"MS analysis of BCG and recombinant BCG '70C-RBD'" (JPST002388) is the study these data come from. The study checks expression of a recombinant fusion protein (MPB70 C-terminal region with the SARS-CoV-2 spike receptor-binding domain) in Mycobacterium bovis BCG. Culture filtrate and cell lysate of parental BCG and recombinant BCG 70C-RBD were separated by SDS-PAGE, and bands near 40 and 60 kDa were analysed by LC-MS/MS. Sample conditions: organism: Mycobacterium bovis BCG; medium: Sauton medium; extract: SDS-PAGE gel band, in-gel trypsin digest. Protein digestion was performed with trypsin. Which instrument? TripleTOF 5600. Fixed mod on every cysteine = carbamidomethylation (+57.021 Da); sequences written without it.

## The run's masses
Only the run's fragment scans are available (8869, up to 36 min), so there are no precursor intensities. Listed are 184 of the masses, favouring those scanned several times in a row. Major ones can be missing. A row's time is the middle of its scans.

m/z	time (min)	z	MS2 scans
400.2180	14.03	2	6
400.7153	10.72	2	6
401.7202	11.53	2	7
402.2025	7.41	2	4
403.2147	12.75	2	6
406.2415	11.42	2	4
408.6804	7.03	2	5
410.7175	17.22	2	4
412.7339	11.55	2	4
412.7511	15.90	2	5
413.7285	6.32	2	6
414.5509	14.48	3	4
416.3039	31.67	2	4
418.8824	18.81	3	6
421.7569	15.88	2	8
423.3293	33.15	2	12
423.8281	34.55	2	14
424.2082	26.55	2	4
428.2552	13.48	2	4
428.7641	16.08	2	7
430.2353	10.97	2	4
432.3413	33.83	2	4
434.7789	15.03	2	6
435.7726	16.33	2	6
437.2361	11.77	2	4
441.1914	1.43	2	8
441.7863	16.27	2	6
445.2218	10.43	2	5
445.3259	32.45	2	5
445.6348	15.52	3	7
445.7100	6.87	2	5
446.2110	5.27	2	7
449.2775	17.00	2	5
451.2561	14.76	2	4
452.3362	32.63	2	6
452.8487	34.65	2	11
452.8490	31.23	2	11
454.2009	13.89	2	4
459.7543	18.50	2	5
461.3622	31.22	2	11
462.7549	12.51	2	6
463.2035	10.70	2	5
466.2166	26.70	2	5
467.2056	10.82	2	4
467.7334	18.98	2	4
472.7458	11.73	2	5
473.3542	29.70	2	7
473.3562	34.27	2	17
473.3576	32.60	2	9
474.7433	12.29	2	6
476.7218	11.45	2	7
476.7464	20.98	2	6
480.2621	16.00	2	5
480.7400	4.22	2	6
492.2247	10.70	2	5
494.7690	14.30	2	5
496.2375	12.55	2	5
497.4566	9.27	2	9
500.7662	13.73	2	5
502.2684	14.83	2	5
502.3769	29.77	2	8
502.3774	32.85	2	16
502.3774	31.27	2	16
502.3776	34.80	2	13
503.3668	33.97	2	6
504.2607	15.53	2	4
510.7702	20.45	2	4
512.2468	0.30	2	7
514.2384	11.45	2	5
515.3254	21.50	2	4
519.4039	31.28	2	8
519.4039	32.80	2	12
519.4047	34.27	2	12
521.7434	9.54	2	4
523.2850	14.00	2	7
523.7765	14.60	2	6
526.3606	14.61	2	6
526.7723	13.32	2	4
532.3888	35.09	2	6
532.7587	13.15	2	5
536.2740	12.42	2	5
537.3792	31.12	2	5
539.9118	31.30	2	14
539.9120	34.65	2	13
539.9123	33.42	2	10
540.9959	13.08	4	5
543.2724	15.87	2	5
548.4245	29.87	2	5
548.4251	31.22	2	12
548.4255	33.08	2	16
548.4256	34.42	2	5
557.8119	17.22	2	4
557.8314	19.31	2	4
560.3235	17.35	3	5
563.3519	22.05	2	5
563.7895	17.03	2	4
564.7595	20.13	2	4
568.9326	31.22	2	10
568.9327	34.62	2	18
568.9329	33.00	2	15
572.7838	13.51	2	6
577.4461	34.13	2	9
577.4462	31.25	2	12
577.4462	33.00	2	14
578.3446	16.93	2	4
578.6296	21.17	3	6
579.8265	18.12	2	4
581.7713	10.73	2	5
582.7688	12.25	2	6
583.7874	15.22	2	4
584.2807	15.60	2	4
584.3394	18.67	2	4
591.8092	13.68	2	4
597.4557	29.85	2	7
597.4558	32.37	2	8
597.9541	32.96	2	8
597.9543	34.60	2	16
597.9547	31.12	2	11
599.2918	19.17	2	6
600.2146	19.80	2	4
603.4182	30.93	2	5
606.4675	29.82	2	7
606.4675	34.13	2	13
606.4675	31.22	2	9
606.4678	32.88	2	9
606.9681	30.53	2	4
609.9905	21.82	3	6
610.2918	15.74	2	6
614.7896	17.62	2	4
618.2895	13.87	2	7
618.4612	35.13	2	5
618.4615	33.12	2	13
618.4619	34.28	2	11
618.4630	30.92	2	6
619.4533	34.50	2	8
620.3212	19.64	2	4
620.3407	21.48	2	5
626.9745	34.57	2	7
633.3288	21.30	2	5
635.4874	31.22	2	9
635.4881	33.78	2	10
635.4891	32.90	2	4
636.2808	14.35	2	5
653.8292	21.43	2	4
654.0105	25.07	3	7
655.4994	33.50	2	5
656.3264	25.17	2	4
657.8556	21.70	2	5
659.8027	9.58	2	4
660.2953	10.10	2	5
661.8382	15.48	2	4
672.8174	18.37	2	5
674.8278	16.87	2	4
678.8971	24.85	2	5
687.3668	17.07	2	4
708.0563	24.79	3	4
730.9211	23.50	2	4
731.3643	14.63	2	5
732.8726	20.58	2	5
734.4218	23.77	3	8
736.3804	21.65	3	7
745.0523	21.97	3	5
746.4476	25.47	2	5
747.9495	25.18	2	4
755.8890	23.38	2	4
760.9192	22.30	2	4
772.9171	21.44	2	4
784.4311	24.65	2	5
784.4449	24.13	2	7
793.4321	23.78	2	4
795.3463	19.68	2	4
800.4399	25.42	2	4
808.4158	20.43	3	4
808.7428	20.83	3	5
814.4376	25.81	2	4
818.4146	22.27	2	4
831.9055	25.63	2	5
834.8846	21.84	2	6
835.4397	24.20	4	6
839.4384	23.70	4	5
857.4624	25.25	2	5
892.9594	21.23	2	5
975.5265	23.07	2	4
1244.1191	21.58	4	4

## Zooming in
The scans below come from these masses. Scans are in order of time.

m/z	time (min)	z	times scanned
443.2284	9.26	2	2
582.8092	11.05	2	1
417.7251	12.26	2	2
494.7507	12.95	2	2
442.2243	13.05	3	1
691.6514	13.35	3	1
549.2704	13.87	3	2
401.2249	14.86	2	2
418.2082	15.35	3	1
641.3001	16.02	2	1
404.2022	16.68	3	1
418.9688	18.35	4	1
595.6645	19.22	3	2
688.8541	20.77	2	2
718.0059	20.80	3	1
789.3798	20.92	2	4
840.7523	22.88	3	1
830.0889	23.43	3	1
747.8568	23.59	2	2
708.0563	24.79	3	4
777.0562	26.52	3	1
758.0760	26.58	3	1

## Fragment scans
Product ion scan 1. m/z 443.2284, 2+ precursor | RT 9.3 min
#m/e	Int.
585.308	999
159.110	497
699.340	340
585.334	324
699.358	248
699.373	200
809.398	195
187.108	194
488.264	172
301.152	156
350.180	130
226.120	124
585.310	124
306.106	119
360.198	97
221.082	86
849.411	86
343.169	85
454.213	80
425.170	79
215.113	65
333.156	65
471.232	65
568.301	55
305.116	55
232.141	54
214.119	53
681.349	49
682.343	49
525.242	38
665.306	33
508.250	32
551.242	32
Top hit: SVNPQQGR
Chance of being right: 0.99
Other possibilities: -
Assigned peaks: 159.110 a2; 187.108 b2; 215.113 y2-NH3; 232.141 y2; 301.152 b3; 343.169 y3-NH3; 350.180 y6²⁺; 360.198 y3; 471.232 y4-NH3; 488.264 y4; 508.250 b5-H2O; 585.310 y5; 699.358 y6

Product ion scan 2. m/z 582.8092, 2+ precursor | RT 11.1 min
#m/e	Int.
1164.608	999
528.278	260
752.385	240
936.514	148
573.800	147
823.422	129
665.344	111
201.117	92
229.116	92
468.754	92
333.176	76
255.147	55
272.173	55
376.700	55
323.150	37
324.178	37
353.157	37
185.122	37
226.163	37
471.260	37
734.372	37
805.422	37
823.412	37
Top hit: EVLASHGAQPR
Chance of being right: 0.99
Other possibilities: -
Assigned peaks: 229.116 b2; 255.147 y2-NH3; 272.173 y2; 333.176 y6²⁺; 353.157 internal ASHG; 376.700 y7²⁺; 468.754 y9²⁺; 471.260 y4; 528.278 y5; 573.800 precursor-H2O²⁺; 665.344 y6; 734.372 y7-H2O; 752.385 y7; 805.422 y8-H2O; 823.412 y8; 936.514 y9; 1164.608 precursor

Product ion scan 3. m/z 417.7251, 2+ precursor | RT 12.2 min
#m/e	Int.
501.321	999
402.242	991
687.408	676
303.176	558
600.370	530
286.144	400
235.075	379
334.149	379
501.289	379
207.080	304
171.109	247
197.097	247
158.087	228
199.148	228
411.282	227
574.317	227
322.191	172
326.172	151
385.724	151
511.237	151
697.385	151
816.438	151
Top hit: M[Oxidation]SVVVAGR
Chance of being right: 0.80
Other possibilities: M[Oxidation]SVVGTPK [0.10]
Different peptides fit this precursor.
Assigned peaks (top candidate): 207.080 a2; 235.075 b2; 303.176 y3; 334.149 b3; 402.242 y4; 501.321 y5; 687.408 y7

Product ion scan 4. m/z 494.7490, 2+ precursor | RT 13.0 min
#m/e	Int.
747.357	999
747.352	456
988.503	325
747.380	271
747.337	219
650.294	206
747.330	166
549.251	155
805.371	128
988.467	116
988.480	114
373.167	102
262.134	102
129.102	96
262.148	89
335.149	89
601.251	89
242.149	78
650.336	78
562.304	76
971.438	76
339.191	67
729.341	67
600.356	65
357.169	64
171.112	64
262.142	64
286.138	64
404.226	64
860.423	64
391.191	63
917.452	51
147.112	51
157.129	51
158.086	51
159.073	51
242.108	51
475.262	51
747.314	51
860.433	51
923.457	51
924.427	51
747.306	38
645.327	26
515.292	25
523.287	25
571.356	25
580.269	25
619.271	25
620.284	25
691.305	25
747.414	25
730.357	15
Top hit: AGLPTSAEDK
Chance of being right: 0.99
Other possibilities: -
Assigned peaks: 129.102 y1-H2O; 147.112 y1; 242.149 b3; 262.142 y2; 286.138 internal PTS; 373.167 y3-H2O; 549.251 y5; 650.294 y6; 729.341 y7-H2O; 747.352 y7; 860.433 y8; 917.452 y9

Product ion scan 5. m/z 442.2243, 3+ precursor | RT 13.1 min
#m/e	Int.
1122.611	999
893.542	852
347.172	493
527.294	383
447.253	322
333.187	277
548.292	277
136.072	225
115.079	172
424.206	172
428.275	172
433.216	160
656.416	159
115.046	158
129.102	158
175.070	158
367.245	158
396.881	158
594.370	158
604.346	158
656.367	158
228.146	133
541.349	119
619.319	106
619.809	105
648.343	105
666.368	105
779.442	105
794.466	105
Top hit: SDGGDPLRPASPR
Chance of being right: 0.90
Other possibilities: -
Assigned peaks: 175.070 a2; 367.245 internal PLR; 527.294 y5; 619.319 y12²⁺; 666.368 y6-NH3; 779.442 y7-NH3; 893.542 y8; 1122.611 y11

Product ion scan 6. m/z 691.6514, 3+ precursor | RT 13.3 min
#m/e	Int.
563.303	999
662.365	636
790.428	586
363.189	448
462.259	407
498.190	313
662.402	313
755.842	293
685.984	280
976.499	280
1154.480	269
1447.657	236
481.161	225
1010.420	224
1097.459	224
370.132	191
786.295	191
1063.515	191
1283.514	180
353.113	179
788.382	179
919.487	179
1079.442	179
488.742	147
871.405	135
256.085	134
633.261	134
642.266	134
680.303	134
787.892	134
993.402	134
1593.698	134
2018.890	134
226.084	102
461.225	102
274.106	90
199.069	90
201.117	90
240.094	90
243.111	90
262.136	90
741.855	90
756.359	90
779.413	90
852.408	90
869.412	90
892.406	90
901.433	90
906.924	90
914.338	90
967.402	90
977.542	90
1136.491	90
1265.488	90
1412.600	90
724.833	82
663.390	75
Top hit: none found

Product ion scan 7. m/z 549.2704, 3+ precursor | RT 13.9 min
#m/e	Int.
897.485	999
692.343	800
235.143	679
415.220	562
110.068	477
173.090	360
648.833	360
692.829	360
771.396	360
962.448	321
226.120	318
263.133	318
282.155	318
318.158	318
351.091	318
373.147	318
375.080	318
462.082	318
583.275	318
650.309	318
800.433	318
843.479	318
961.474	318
Top hit: VYSPTHPEATAM[Oxidation]AVR
Chance of being right: 0.90
Other possibilities: -
Assigned peaks: 110.068 immonium H; 235.143 a2; 282.155 y5²⁺; 648.833 y12²⁺; 692.343 y13²⁺; 897.485 y9-CH4SO; 961.474 y9

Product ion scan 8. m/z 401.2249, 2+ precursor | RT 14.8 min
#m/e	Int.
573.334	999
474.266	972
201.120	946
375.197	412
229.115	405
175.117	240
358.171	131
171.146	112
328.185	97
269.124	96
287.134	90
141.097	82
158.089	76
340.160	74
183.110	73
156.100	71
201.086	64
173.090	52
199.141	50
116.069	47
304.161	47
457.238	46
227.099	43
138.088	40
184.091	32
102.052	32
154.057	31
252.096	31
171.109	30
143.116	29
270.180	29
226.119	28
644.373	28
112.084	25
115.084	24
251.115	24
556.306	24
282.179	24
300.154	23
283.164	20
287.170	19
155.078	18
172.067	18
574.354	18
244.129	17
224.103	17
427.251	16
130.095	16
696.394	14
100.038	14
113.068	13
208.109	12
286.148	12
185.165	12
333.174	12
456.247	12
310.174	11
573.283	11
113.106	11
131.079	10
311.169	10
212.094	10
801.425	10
Top hit: DLVVAER
Chance of being right: 0.99
Other possibilities: -
Assigned peaks: 173.090 internal AE-CO; 175.117 y1; 199.141 internal VV; 201.086 internal AE; 201.120 a2; 229.115 b2; 270.180 internal VVA; 286.148 y2-H2O; 287.134 y2-NH3; 287.170 y5²⁺; 300.154 internal VAE; 304.161 y2; 310.174 b3-H2O; 328.185 b3; 358.171 y3-NH3; 375.197 y3; 427.251 b4; 457.238 y4-NH3; 474.266 y4; 556.306 y5-NH3; 573.334 y5

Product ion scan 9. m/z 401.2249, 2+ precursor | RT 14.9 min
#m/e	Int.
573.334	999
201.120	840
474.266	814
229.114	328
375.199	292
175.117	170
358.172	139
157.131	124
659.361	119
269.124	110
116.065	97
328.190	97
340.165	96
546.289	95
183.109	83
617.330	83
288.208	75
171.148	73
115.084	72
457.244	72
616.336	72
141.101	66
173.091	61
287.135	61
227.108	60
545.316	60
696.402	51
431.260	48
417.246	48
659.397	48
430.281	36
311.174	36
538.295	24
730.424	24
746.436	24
Same precursor as scan 8 and at about the same time. Recurring here: that scan's b2, b3, y1, y3, y4 and y5.
Top hit: DLVVAER
Chance of being right: 0.95
Other possibilities: -
Assigned peaks: 175.117 y1; 201.120 a2; 229.114 b2; 287.135 y2-NH3; 328.190 b3; 358.172 y3-NH3; 375.199 y3; 457.244 y4-NH3; 474.266 y4; 573.334 y5

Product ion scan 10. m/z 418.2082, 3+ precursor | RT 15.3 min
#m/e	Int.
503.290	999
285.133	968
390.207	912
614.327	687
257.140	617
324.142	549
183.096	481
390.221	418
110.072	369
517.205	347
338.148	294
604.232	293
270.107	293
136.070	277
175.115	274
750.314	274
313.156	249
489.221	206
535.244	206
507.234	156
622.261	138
Top hit: HFSYSQLSQR
Chance of being right: 0.90
Other possibilities: -
Assigned peaks: 110.072 immonium H; 257.140 a2; 285.133 b2; 390.207 y3; 503.290 y4; 614.327 y5-NH3; 622.261 b5; 750.314 b6

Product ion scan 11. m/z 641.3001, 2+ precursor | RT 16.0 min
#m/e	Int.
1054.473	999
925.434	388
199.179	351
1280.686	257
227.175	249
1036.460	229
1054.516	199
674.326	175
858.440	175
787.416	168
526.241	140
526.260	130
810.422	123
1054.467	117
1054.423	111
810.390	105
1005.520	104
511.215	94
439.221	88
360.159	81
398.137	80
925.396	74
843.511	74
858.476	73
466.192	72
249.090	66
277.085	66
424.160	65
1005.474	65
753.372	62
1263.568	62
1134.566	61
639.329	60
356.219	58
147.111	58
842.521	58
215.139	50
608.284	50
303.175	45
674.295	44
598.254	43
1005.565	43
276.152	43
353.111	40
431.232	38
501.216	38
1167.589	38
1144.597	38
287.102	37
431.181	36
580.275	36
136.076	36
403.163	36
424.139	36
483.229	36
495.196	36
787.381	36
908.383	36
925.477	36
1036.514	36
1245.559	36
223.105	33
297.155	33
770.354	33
Top hit: M[Oxidation]EFALNEQQR
Chance of being right: 0.99
Other possibilities: -
Assigned peaks: 249.090 a2; 277.085 b2; 303.175 y2; 360.159 b3-CH4SO; 424.160 b3; 431.232 y3; 495.196 b4; 608.284 b5; 674.326 y5; 787.416 y6; 858.440 y7; 1005.520 y8; 1134.566 y9

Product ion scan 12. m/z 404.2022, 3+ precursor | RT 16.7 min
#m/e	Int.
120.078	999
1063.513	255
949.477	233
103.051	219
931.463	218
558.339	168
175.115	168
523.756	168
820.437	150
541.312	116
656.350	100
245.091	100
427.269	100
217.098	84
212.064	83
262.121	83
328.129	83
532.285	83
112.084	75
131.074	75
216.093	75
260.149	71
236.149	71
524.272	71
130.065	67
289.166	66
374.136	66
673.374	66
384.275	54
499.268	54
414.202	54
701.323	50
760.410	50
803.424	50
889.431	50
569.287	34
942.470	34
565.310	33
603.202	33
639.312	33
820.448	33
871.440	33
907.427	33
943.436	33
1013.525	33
Top hit: FNEFDNLRR
Chance of being right: 0.99
Other possibilities: -
Assigned peaks: 120.078 immonium F; 175.115 y1; 245.091 b2-NH3; 262.121 b2; 374.136 b3-NH3; 427.269 y3-NH3; 523.756 y8-NH3²⁺; 541.312 y4-NH3; 558.339 y4; 656.350 y5-NH3; 673.374 y5; 803.424 y6-NH3; 820.437 y6; 931.463 y7-H2O; 949.477 y7; 1063.513 y8

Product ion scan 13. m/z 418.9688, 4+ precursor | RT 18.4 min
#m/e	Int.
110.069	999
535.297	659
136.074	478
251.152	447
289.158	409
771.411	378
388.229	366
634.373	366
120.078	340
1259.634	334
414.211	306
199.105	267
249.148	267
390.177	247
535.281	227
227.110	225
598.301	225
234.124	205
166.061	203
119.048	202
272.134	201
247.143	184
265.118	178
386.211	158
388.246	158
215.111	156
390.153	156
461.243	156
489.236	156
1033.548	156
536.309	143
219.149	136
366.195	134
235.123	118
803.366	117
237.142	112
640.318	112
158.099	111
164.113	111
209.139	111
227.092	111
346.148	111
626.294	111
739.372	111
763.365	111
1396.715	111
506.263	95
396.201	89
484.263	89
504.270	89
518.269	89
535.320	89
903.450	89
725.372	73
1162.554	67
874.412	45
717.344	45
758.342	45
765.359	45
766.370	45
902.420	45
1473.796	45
Top hit: YIHPEYVHVFVGGR
Chance of being right: 0.99
Other possibilities: -
Assigned peaks: 110.069 immonium H; 120.078 immonium F; 136.074 immonium Y; 215.111 y2-NH3; 219.149 internal VF-CO; 247.143 internal VF; 272.134 y3-NH3; 289.158 y3; 386.211 y7²⁺; 388.229 y4; 396.201 b3-H2O; 414.211 b3; 518.269 y5-NH3; 535.297 y5; 626.294 internal PEYVH; 634.373 y6; 640.318 b5; 771.411 y7; 803.366 b6; 902.420 b7; 1033.548 y9; 1259.634 y11; 1396.715 y12

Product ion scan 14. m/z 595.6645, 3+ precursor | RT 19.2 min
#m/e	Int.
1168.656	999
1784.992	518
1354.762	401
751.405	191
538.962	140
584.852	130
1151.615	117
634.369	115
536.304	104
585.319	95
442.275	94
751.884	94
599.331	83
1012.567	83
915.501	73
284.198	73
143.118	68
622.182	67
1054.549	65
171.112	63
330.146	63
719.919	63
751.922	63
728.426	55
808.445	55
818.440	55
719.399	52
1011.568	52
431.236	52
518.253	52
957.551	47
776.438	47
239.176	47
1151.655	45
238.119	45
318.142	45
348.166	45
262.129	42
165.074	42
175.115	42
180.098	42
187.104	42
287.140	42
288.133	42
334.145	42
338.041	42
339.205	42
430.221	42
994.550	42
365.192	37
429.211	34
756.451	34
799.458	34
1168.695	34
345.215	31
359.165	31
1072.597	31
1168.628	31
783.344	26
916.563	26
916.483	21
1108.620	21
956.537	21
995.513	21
Top hit: AVIM[Oxidation]SVPPSAAFRPLGR
Chance of being right: 0.90
Other possibilities: -
Assigned peaks: 143.118 a2; 171.112 b2; 284.198 b3; 334.145 internal M[Oxidation]SV; 431.236 b4; 442.275 y4; 536.304 y10²⁺; 538.962 y15³⁺; 599.331 b6-H2O; 634.369 y12²⁺; 719.399 y14-CH4SO²⁺; 728.426 y6-NH3; 751.405 y14²⁺; 799.458 y7-NH3; 956.537 y9-H2O; 1151.615 y11-NH3; 1168.656 y11; 1354.762 y13; 1784.992 precursor

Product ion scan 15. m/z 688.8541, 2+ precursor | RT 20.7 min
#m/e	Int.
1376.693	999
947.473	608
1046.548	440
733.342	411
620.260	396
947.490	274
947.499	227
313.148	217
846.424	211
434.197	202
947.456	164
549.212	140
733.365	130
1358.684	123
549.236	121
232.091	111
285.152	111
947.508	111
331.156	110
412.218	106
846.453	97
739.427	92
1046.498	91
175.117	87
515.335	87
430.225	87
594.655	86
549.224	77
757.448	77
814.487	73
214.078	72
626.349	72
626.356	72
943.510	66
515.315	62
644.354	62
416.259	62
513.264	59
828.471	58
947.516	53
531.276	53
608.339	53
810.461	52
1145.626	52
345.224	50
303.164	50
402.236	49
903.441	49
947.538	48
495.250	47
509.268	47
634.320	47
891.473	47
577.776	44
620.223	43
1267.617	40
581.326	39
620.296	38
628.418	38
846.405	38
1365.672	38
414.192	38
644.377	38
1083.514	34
Top hit: SGSVVTLLADSGDR
Chance of being right: 0.99
Other possibilities: -
Assigned peaks: 175.117 y1; 214.078 b3-H2O; 232.091 b3; 303.164 a4; 313.148 b4-H2O; 331.156 b4; 412.218 b5-H2O; 430.225 b5; 434.197 y4; 513.264 b6-H2O; 531.276 b6; 549.224 y5; 620.260 y6; 626.349 b7-H2O; 644.354 b7; 733.342 y7; 739.427 b8-H2O; 757.448 b8; 810.461 b9-H2O; 828.471 b9; 846.424 y8; 943.510 b10; 947.473 y9; 1046.548 y10; 1145.626 y11; 1376.693 precursor

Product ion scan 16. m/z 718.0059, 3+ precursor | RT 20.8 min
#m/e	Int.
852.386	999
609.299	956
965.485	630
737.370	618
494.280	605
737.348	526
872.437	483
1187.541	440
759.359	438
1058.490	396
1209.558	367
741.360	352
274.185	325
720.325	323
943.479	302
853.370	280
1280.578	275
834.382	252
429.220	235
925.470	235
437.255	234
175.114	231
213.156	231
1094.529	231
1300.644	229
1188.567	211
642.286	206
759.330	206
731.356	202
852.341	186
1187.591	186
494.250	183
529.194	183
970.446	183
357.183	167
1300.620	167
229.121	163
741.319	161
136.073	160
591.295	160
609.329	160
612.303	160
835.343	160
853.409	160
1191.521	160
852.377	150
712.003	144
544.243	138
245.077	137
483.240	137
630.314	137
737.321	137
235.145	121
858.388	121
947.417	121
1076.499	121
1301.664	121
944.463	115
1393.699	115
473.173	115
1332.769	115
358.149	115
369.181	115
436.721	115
Top hit: IVESGGSELADELDQN[Deamidated]GYVR
Chance of being right: 0.99
Other possibilities: -
Assigned peaks: 136.073 immonium Y; 213.156 b2; 245.077 internal DE; 274.185 y2; 369.181 y6²⁺; 437.255 y3; 483.240 y8²⁺; 494.280 y4; 609.299 y5; 612.303 b7-H2O; 630.314 b7; 712.003 precursor-H2O³⁺; 720.325 y6-NH3; 731.356 a8; 737.348 y6; 759.359 b8; 834.382 y7-H2O; 835.343 y7-NH3; 852.386 y7; 853.370 y16-H2O²⁺; 872.437 b9; 925.470 b10-H2O; 943.479 b10; 965.485 y8; 970.446 y18²⁺; 1058.490 b11; 1076.499 y9-H2O; 1094.529 y9; 1187.541 b12; 1191.521 y10-H2O; 1209.558 y10; 1280.578 y11; 1300.620 b13

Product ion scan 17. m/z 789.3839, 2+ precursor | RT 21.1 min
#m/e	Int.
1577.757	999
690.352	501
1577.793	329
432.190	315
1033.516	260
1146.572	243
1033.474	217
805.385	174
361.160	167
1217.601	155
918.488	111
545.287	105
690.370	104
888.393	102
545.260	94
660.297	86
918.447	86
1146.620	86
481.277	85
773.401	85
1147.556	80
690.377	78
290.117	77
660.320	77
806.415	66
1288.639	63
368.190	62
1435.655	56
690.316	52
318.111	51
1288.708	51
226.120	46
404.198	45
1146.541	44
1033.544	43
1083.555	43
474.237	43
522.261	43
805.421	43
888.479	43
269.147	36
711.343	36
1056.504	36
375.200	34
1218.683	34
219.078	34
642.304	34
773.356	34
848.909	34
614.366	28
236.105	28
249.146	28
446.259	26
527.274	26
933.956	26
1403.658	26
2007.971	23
Top hit: AAM[Oxidation]AALDIDPAFAER
Chance of being right: 0.99
Other possibilities: -
Assigned peaks: 226.120 b3-CH4SO; 290.117 b3; 361.160 b4; 368.190 b5-CH4SO; 375.200 y3; 404.198 a5; 432.190 b5; 481.277 b6-CH4SO; 522.261 y4; 527.274 b6-H2O; 642.304 b7-H2O; 660.297 b7; 690.352 y6; 773.401 b8; 805.385 y7; 1056.504 b11; 1146.572 y10; 1217.601 y11; 1288.639 y12; 1403.658 b14; 1577.757 precursor

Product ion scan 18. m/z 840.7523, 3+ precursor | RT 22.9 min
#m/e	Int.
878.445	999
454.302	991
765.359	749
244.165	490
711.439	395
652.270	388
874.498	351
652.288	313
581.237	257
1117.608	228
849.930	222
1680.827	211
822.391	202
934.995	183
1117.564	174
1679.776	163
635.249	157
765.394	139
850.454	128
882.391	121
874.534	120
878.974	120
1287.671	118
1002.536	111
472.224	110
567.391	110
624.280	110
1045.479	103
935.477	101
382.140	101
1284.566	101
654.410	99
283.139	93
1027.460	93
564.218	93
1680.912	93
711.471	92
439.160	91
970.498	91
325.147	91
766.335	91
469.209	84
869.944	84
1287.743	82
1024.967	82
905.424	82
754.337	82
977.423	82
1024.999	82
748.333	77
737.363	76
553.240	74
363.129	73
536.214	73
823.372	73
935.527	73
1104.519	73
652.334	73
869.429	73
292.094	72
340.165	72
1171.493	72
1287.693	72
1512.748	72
Top hit: AFM[Dioxidation]QAAIGPGQEGLDQYGSIPLPK
Chance of being right: 0.85
Other possibilities: -
Assigned peaks: 244.165 y2; 283.139 internal PGQ; 292.094 internal M[Dioxidation]Q; 363.129 internal M[Dioxidation]QA; 382.140 b3; 439.160 internal FM[Dioxidation]Q; 454.302 y4; 553.240 a5; 564.218 b5-NH3; 567.391 y5; 581.237 b5; 624.280 a6; 635.249 b6-NH3; 652.270 b6; 654.410 y6; 711.439 y7; 737.363 a7; 748.333 b7-NH3; 765.359 b7; 822.391 b8; 849.930 y16²⁺; 869.429 y17-H2O²⁺; 869.944 y17-NH3²⁺; 874.498 y8; 878.445 y17²⁺; 934.995 y18²⁺; 970.498 y19²⁺; 1104.519 b11; 1117.608 y10; 1287.693 y12; 1680.827 y16-H2O

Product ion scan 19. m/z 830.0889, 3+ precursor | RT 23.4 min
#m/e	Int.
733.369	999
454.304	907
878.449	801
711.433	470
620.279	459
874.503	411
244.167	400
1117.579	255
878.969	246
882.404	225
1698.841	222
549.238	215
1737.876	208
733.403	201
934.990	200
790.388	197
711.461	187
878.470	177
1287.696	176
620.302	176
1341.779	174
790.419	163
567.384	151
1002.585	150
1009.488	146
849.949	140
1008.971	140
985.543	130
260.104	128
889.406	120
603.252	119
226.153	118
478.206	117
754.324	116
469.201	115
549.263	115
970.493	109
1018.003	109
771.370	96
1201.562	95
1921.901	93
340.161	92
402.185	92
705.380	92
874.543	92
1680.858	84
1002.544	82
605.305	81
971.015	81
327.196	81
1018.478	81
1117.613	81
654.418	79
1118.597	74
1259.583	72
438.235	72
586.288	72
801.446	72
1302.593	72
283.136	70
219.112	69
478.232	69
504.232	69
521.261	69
Relative to scan 18, the neutral mass is about 31.99 Da lighter. Shared peaks include scan 18's y6, y7, y8, y12, y16²⁺, y17²⁺, y18²⁺ and y19²⁺. Moved by the same mass: scan 18's b5 to 549.238, b6 to 620.279, b7 to 733.369, b8 to 790.388.
Top hit: AFMQAAIGPGQEGLDQYGSIPLPK
Chance of being right: 0.99
Other possibilities: -
Assigned peaks: 219.112 b2; 226.153 y2-H2O; 244.167 y2; 260.104 internal MQ; 340.161 internal GPGQ; 454.304 y4; 469.201 internal PGQEG; 478.206 b4; 549.238 b5; 567.384 y5; 603.252 b6-NH3; 620.279 b6; 654.418 y6; 711.433 y7; 733.369 b7; 790.388 b8; 849.949 y16²⁺; 874.503 y8; 878.449 y17²⁺; 934.990 y18²⁺; 970.493 y19²⁺; 985.543 y9-NH3; 1002.544 y9; 1117.579 y10; 1201.562 b12; 1287.696 y12; 1680.858 y16-H2O; 1698.841 y16; 1737.876 y17-H2O; 1921.901 b19

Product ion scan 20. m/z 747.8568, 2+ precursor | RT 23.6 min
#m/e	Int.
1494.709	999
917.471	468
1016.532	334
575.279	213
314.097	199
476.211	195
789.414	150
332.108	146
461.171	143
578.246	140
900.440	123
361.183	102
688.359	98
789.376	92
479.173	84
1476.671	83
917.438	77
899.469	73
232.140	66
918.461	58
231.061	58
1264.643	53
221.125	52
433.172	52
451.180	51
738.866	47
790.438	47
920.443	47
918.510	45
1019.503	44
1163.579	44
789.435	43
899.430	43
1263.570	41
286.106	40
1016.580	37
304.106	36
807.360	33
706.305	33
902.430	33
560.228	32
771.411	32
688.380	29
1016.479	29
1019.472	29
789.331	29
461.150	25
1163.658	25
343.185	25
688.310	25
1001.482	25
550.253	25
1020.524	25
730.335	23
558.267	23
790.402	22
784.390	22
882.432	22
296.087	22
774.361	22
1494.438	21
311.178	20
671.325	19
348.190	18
Top hit: DDTFVQTLVDEGR
Chance of being right: 0.99
Other possibilities: -
Assigned peaks: 231.061 b2; 232.140 y2; 314.097 b3-H2O; 332.108 b3; 348.190 internal TFV; 361.183 y3; 451.180 a4; 461.171 b4-H2O; 476.211 y4; 479.173 b4; 550.253 a5; 560.228 b5-H2O; 575.279 y5; 578.246 b5; 671.325 y6-NH3; 688.359 y6; 706.305 b6; 738.866 precursor-H2O²⁺; 771.411 y7-H2O; 789.331 b7-H2O; 789.414 y7; 807.360 b7; 899.469 y8-H2O; 900.440 y8-NH3; 902.430 b8-H2O; 917.471 y8; 920.443 b8; 1001.482 b9-H2O; 1016.532 y9; 1019.503 b9; 1263.570 b11; 1264.643 y11; 1494.709 precursor

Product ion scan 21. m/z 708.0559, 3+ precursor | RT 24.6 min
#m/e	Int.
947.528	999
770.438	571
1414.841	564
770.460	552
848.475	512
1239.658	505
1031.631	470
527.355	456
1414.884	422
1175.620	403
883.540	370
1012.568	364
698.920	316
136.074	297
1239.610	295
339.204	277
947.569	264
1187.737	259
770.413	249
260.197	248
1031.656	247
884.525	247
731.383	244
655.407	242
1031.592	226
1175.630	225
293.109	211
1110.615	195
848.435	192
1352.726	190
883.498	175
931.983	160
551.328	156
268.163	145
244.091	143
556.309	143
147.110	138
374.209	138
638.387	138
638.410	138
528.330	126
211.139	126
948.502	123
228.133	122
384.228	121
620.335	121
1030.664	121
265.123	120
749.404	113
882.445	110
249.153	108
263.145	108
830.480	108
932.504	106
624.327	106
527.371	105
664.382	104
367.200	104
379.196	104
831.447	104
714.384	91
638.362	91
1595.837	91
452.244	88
Top hit: LPWPPGTVVYEIDQPAVIK
Chance of being right: 0.99
Other possibilities: -
Assigned peaks: 136.074 immonium Y; 147.110 y1; 244.091 internal DQ; 260.197 y2; 268.163 internal PAV; 527.355 y5; 638.387 y6-NH3; 655.407 y6; 731.383 b7-H2O; 749.404 b7; 770.438 y7; 848.475 b8; 883.540 y8; 947.528 b9; 1012.568 y9; 1110.615 b10; 1175.630 y10; 1239.658 b11; 1352.726 b12; 1595.837 b14

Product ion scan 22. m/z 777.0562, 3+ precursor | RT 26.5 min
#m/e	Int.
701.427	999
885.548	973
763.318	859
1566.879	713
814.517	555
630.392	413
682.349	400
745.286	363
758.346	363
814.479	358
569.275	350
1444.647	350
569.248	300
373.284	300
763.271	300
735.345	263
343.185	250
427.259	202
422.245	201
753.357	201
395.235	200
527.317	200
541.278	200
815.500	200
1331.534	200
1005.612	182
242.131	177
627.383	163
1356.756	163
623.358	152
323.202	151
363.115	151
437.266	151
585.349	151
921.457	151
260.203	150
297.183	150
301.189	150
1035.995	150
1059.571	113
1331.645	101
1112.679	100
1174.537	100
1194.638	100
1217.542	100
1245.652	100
Top hit: M[Oxidation]WDGSAVPIDENLAIAQELLK
Chance of being right: 0.65
Other possibilities: MW[Oxidation]DGSAVPIDENLAIAQELLK [0.20]
Positional isomers that this scan does not fully resolve.
Assigned peaks (top candidate): 260.203 y2; 373.284 y3; 630.392 y5; 682.349 internal PIDENL; 701.427 y6; 763.318 b7; 814.517 y7; 885.548 y8; 1112.679 y10; 1217.542 b11; 1356.756 y12; 1444.647 b13; 1566.879 y14

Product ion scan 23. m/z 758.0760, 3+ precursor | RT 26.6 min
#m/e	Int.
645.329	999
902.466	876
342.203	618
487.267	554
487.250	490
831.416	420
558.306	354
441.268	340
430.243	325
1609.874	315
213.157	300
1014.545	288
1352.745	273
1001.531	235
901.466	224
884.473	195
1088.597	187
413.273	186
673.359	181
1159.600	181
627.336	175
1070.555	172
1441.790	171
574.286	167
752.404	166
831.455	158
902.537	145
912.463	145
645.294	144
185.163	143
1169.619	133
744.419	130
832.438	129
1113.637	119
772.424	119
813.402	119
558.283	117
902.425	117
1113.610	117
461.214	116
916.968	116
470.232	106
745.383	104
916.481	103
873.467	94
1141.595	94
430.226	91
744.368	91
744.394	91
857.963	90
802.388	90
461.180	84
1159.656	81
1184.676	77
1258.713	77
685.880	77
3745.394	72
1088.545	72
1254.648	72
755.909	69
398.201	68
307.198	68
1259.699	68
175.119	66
Top hit: IVEVPYAEIVASVASVSAGPGTR
Chance of being right: 0.99
Other possibilities: -
Assigned peaks: 175.119 y1; 185.163 a2; 213.157 b2; 342.203 b3; 413.273 a4; 430.243 y4; 441.268 b4; 470.232 y5-NH3; 487.267 y5; 558.306 y6; 574.286 internal PYAEI; 645.329 y7; 744.394 y8; 752.404 precursor-NH3³⁺; 772.424 b7; 831.416 y9; 873.467 a8; 884.473 y10-H2O; 901.466 b8; 902.466 y10; 916.481 y19²⁺; 1001.531 y11; 1014.545 b9; 1070.555 y12-H2O; 1113.610 b10; 1141.595 y13-H2O; 1159.600 y13; 1184.676 b11; 1352.745 b13-H2O; 1441.790 b14; 1609.874 b16-H2O

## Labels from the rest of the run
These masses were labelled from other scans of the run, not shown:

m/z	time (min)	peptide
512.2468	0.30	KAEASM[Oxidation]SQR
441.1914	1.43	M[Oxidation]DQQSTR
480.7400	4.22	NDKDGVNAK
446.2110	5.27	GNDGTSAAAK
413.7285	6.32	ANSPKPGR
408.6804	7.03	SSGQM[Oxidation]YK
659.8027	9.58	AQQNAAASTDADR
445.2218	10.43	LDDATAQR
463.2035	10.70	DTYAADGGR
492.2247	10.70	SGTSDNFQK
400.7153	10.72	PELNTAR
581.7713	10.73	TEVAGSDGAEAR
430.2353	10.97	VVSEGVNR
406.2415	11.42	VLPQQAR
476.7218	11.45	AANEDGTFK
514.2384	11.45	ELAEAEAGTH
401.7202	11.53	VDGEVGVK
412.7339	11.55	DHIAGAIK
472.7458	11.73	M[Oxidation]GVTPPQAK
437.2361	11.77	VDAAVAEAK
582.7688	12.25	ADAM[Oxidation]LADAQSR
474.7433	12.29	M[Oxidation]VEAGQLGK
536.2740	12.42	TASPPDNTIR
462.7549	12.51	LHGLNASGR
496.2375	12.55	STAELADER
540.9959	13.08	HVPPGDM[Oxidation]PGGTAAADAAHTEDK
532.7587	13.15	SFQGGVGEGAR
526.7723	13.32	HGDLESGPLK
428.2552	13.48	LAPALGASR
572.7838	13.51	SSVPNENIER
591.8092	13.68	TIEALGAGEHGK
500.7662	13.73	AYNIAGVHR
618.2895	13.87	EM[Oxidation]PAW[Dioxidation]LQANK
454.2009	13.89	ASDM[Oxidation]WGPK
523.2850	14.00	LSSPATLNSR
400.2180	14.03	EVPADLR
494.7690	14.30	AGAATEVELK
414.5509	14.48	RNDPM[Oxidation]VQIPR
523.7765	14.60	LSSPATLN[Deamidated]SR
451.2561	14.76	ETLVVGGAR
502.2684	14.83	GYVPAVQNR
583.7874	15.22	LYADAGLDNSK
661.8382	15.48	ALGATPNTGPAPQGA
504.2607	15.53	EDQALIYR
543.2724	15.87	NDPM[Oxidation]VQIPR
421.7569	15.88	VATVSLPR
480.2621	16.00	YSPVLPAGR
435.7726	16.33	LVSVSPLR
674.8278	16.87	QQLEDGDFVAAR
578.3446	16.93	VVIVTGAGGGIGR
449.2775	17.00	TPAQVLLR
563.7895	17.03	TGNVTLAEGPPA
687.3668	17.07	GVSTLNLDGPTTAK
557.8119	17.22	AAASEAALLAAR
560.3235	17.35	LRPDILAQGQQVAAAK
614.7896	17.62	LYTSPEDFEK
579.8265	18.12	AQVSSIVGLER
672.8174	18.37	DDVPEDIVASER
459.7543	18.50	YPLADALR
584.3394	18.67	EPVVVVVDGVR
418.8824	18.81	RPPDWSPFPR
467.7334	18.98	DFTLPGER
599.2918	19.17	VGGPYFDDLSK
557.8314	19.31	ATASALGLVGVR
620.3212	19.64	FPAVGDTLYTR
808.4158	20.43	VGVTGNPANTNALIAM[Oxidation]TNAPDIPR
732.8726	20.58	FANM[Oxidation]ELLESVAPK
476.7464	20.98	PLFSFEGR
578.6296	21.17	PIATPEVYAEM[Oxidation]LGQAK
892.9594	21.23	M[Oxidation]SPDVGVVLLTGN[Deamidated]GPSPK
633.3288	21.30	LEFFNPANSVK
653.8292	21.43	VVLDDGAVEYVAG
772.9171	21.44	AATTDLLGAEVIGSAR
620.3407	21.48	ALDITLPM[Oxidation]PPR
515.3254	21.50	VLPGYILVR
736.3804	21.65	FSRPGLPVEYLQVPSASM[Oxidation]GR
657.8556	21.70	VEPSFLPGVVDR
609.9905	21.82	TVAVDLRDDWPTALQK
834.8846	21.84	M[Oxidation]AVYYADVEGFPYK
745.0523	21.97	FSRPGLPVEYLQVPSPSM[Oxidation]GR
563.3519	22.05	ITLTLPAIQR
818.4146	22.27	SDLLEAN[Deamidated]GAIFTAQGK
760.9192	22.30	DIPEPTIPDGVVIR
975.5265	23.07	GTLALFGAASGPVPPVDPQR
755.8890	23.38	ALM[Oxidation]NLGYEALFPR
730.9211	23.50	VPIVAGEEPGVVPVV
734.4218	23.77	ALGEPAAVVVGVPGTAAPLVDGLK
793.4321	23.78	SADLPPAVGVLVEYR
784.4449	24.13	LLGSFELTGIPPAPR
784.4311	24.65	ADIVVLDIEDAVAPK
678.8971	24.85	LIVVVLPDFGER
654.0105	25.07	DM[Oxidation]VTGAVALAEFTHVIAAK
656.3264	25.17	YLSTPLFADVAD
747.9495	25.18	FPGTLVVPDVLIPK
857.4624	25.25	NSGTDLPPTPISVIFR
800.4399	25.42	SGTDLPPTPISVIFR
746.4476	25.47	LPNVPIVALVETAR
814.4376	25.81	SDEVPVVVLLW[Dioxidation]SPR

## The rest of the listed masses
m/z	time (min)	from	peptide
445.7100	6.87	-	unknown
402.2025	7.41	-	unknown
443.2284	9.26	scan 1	SVNPQQGR
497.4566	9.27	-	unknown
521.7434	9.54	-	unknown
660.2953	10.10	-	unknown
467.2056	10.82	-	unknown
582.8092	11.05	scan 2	EVLASHGAQPR
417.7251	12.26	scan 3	M[Oxidation]SVVVAGR (uncertain)
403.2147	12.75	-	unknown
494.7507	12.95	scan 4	AGLPTSAEDK
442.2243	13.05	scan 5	SDGGDPLRPASPR
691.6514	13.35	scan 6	unknown
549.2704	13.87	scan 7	VYSPTHPEATAM[Oxidation]AVR
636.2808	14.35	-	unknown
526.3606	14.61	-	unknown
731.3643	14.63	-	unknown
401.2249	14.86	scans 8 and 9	DLVVAER
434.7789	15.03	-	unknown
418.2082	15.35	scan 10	HFSYSQLSQR
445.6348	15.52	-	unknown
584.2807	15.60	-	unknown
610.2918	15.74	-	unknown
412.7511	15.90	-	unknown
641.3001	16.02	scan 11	M[Oxidation]EFALNEQQR
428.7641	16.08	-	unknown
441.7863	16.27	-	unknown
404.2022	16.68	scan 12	FNEFDNLRR
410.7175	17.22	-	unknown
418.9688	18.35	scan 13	YIHPEYVHVFVGGR
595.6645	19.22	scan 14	AVIM[Oxidation]SVPPSAAFRPLGR
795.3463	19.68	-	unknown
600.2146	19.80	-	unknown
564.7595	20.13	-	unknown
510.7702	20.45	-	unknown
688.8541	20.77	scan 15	SGSVVTLLADSGDR
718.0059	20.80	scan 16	IVESGGSELADELDQN[Deamidated]GYVR
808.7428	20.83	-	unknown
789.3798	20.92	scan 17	AAM[Oxidation]AALDIDPAFAER
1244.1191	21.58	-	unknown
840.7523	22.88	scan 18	AFM[Dioxidation]QAAIGPGQEGLDQYGSIPLPK
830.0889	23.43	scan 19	AFMQAAIGPGQEGLDQYGSIPLPK
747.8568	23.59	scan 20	DDTFVQTLVDEGR
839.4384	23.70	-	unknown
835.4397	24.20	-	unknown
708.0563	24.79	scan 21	LPWPPGTVVYEIDQPAVIK
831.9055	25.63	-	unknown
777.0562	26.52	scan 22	M[Oxidation]WDGSAVPIDENLAIAQELLK (site uncertain)
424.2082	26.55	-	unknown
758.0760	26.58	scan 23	IVEVPYAEIVASVASVSAGPGTR
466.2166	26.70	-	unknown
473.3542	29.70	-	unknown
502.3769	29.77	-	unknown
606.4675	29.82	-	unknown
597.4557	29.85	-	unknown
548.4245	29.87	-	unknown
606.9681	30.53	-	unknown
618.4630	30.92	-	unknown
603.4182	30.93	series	likely an ethoxylated polymer, one of a series with steps of C2H4O
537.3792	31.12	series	likely an ethoxylated polymer, one of a series with steps of C2H4O
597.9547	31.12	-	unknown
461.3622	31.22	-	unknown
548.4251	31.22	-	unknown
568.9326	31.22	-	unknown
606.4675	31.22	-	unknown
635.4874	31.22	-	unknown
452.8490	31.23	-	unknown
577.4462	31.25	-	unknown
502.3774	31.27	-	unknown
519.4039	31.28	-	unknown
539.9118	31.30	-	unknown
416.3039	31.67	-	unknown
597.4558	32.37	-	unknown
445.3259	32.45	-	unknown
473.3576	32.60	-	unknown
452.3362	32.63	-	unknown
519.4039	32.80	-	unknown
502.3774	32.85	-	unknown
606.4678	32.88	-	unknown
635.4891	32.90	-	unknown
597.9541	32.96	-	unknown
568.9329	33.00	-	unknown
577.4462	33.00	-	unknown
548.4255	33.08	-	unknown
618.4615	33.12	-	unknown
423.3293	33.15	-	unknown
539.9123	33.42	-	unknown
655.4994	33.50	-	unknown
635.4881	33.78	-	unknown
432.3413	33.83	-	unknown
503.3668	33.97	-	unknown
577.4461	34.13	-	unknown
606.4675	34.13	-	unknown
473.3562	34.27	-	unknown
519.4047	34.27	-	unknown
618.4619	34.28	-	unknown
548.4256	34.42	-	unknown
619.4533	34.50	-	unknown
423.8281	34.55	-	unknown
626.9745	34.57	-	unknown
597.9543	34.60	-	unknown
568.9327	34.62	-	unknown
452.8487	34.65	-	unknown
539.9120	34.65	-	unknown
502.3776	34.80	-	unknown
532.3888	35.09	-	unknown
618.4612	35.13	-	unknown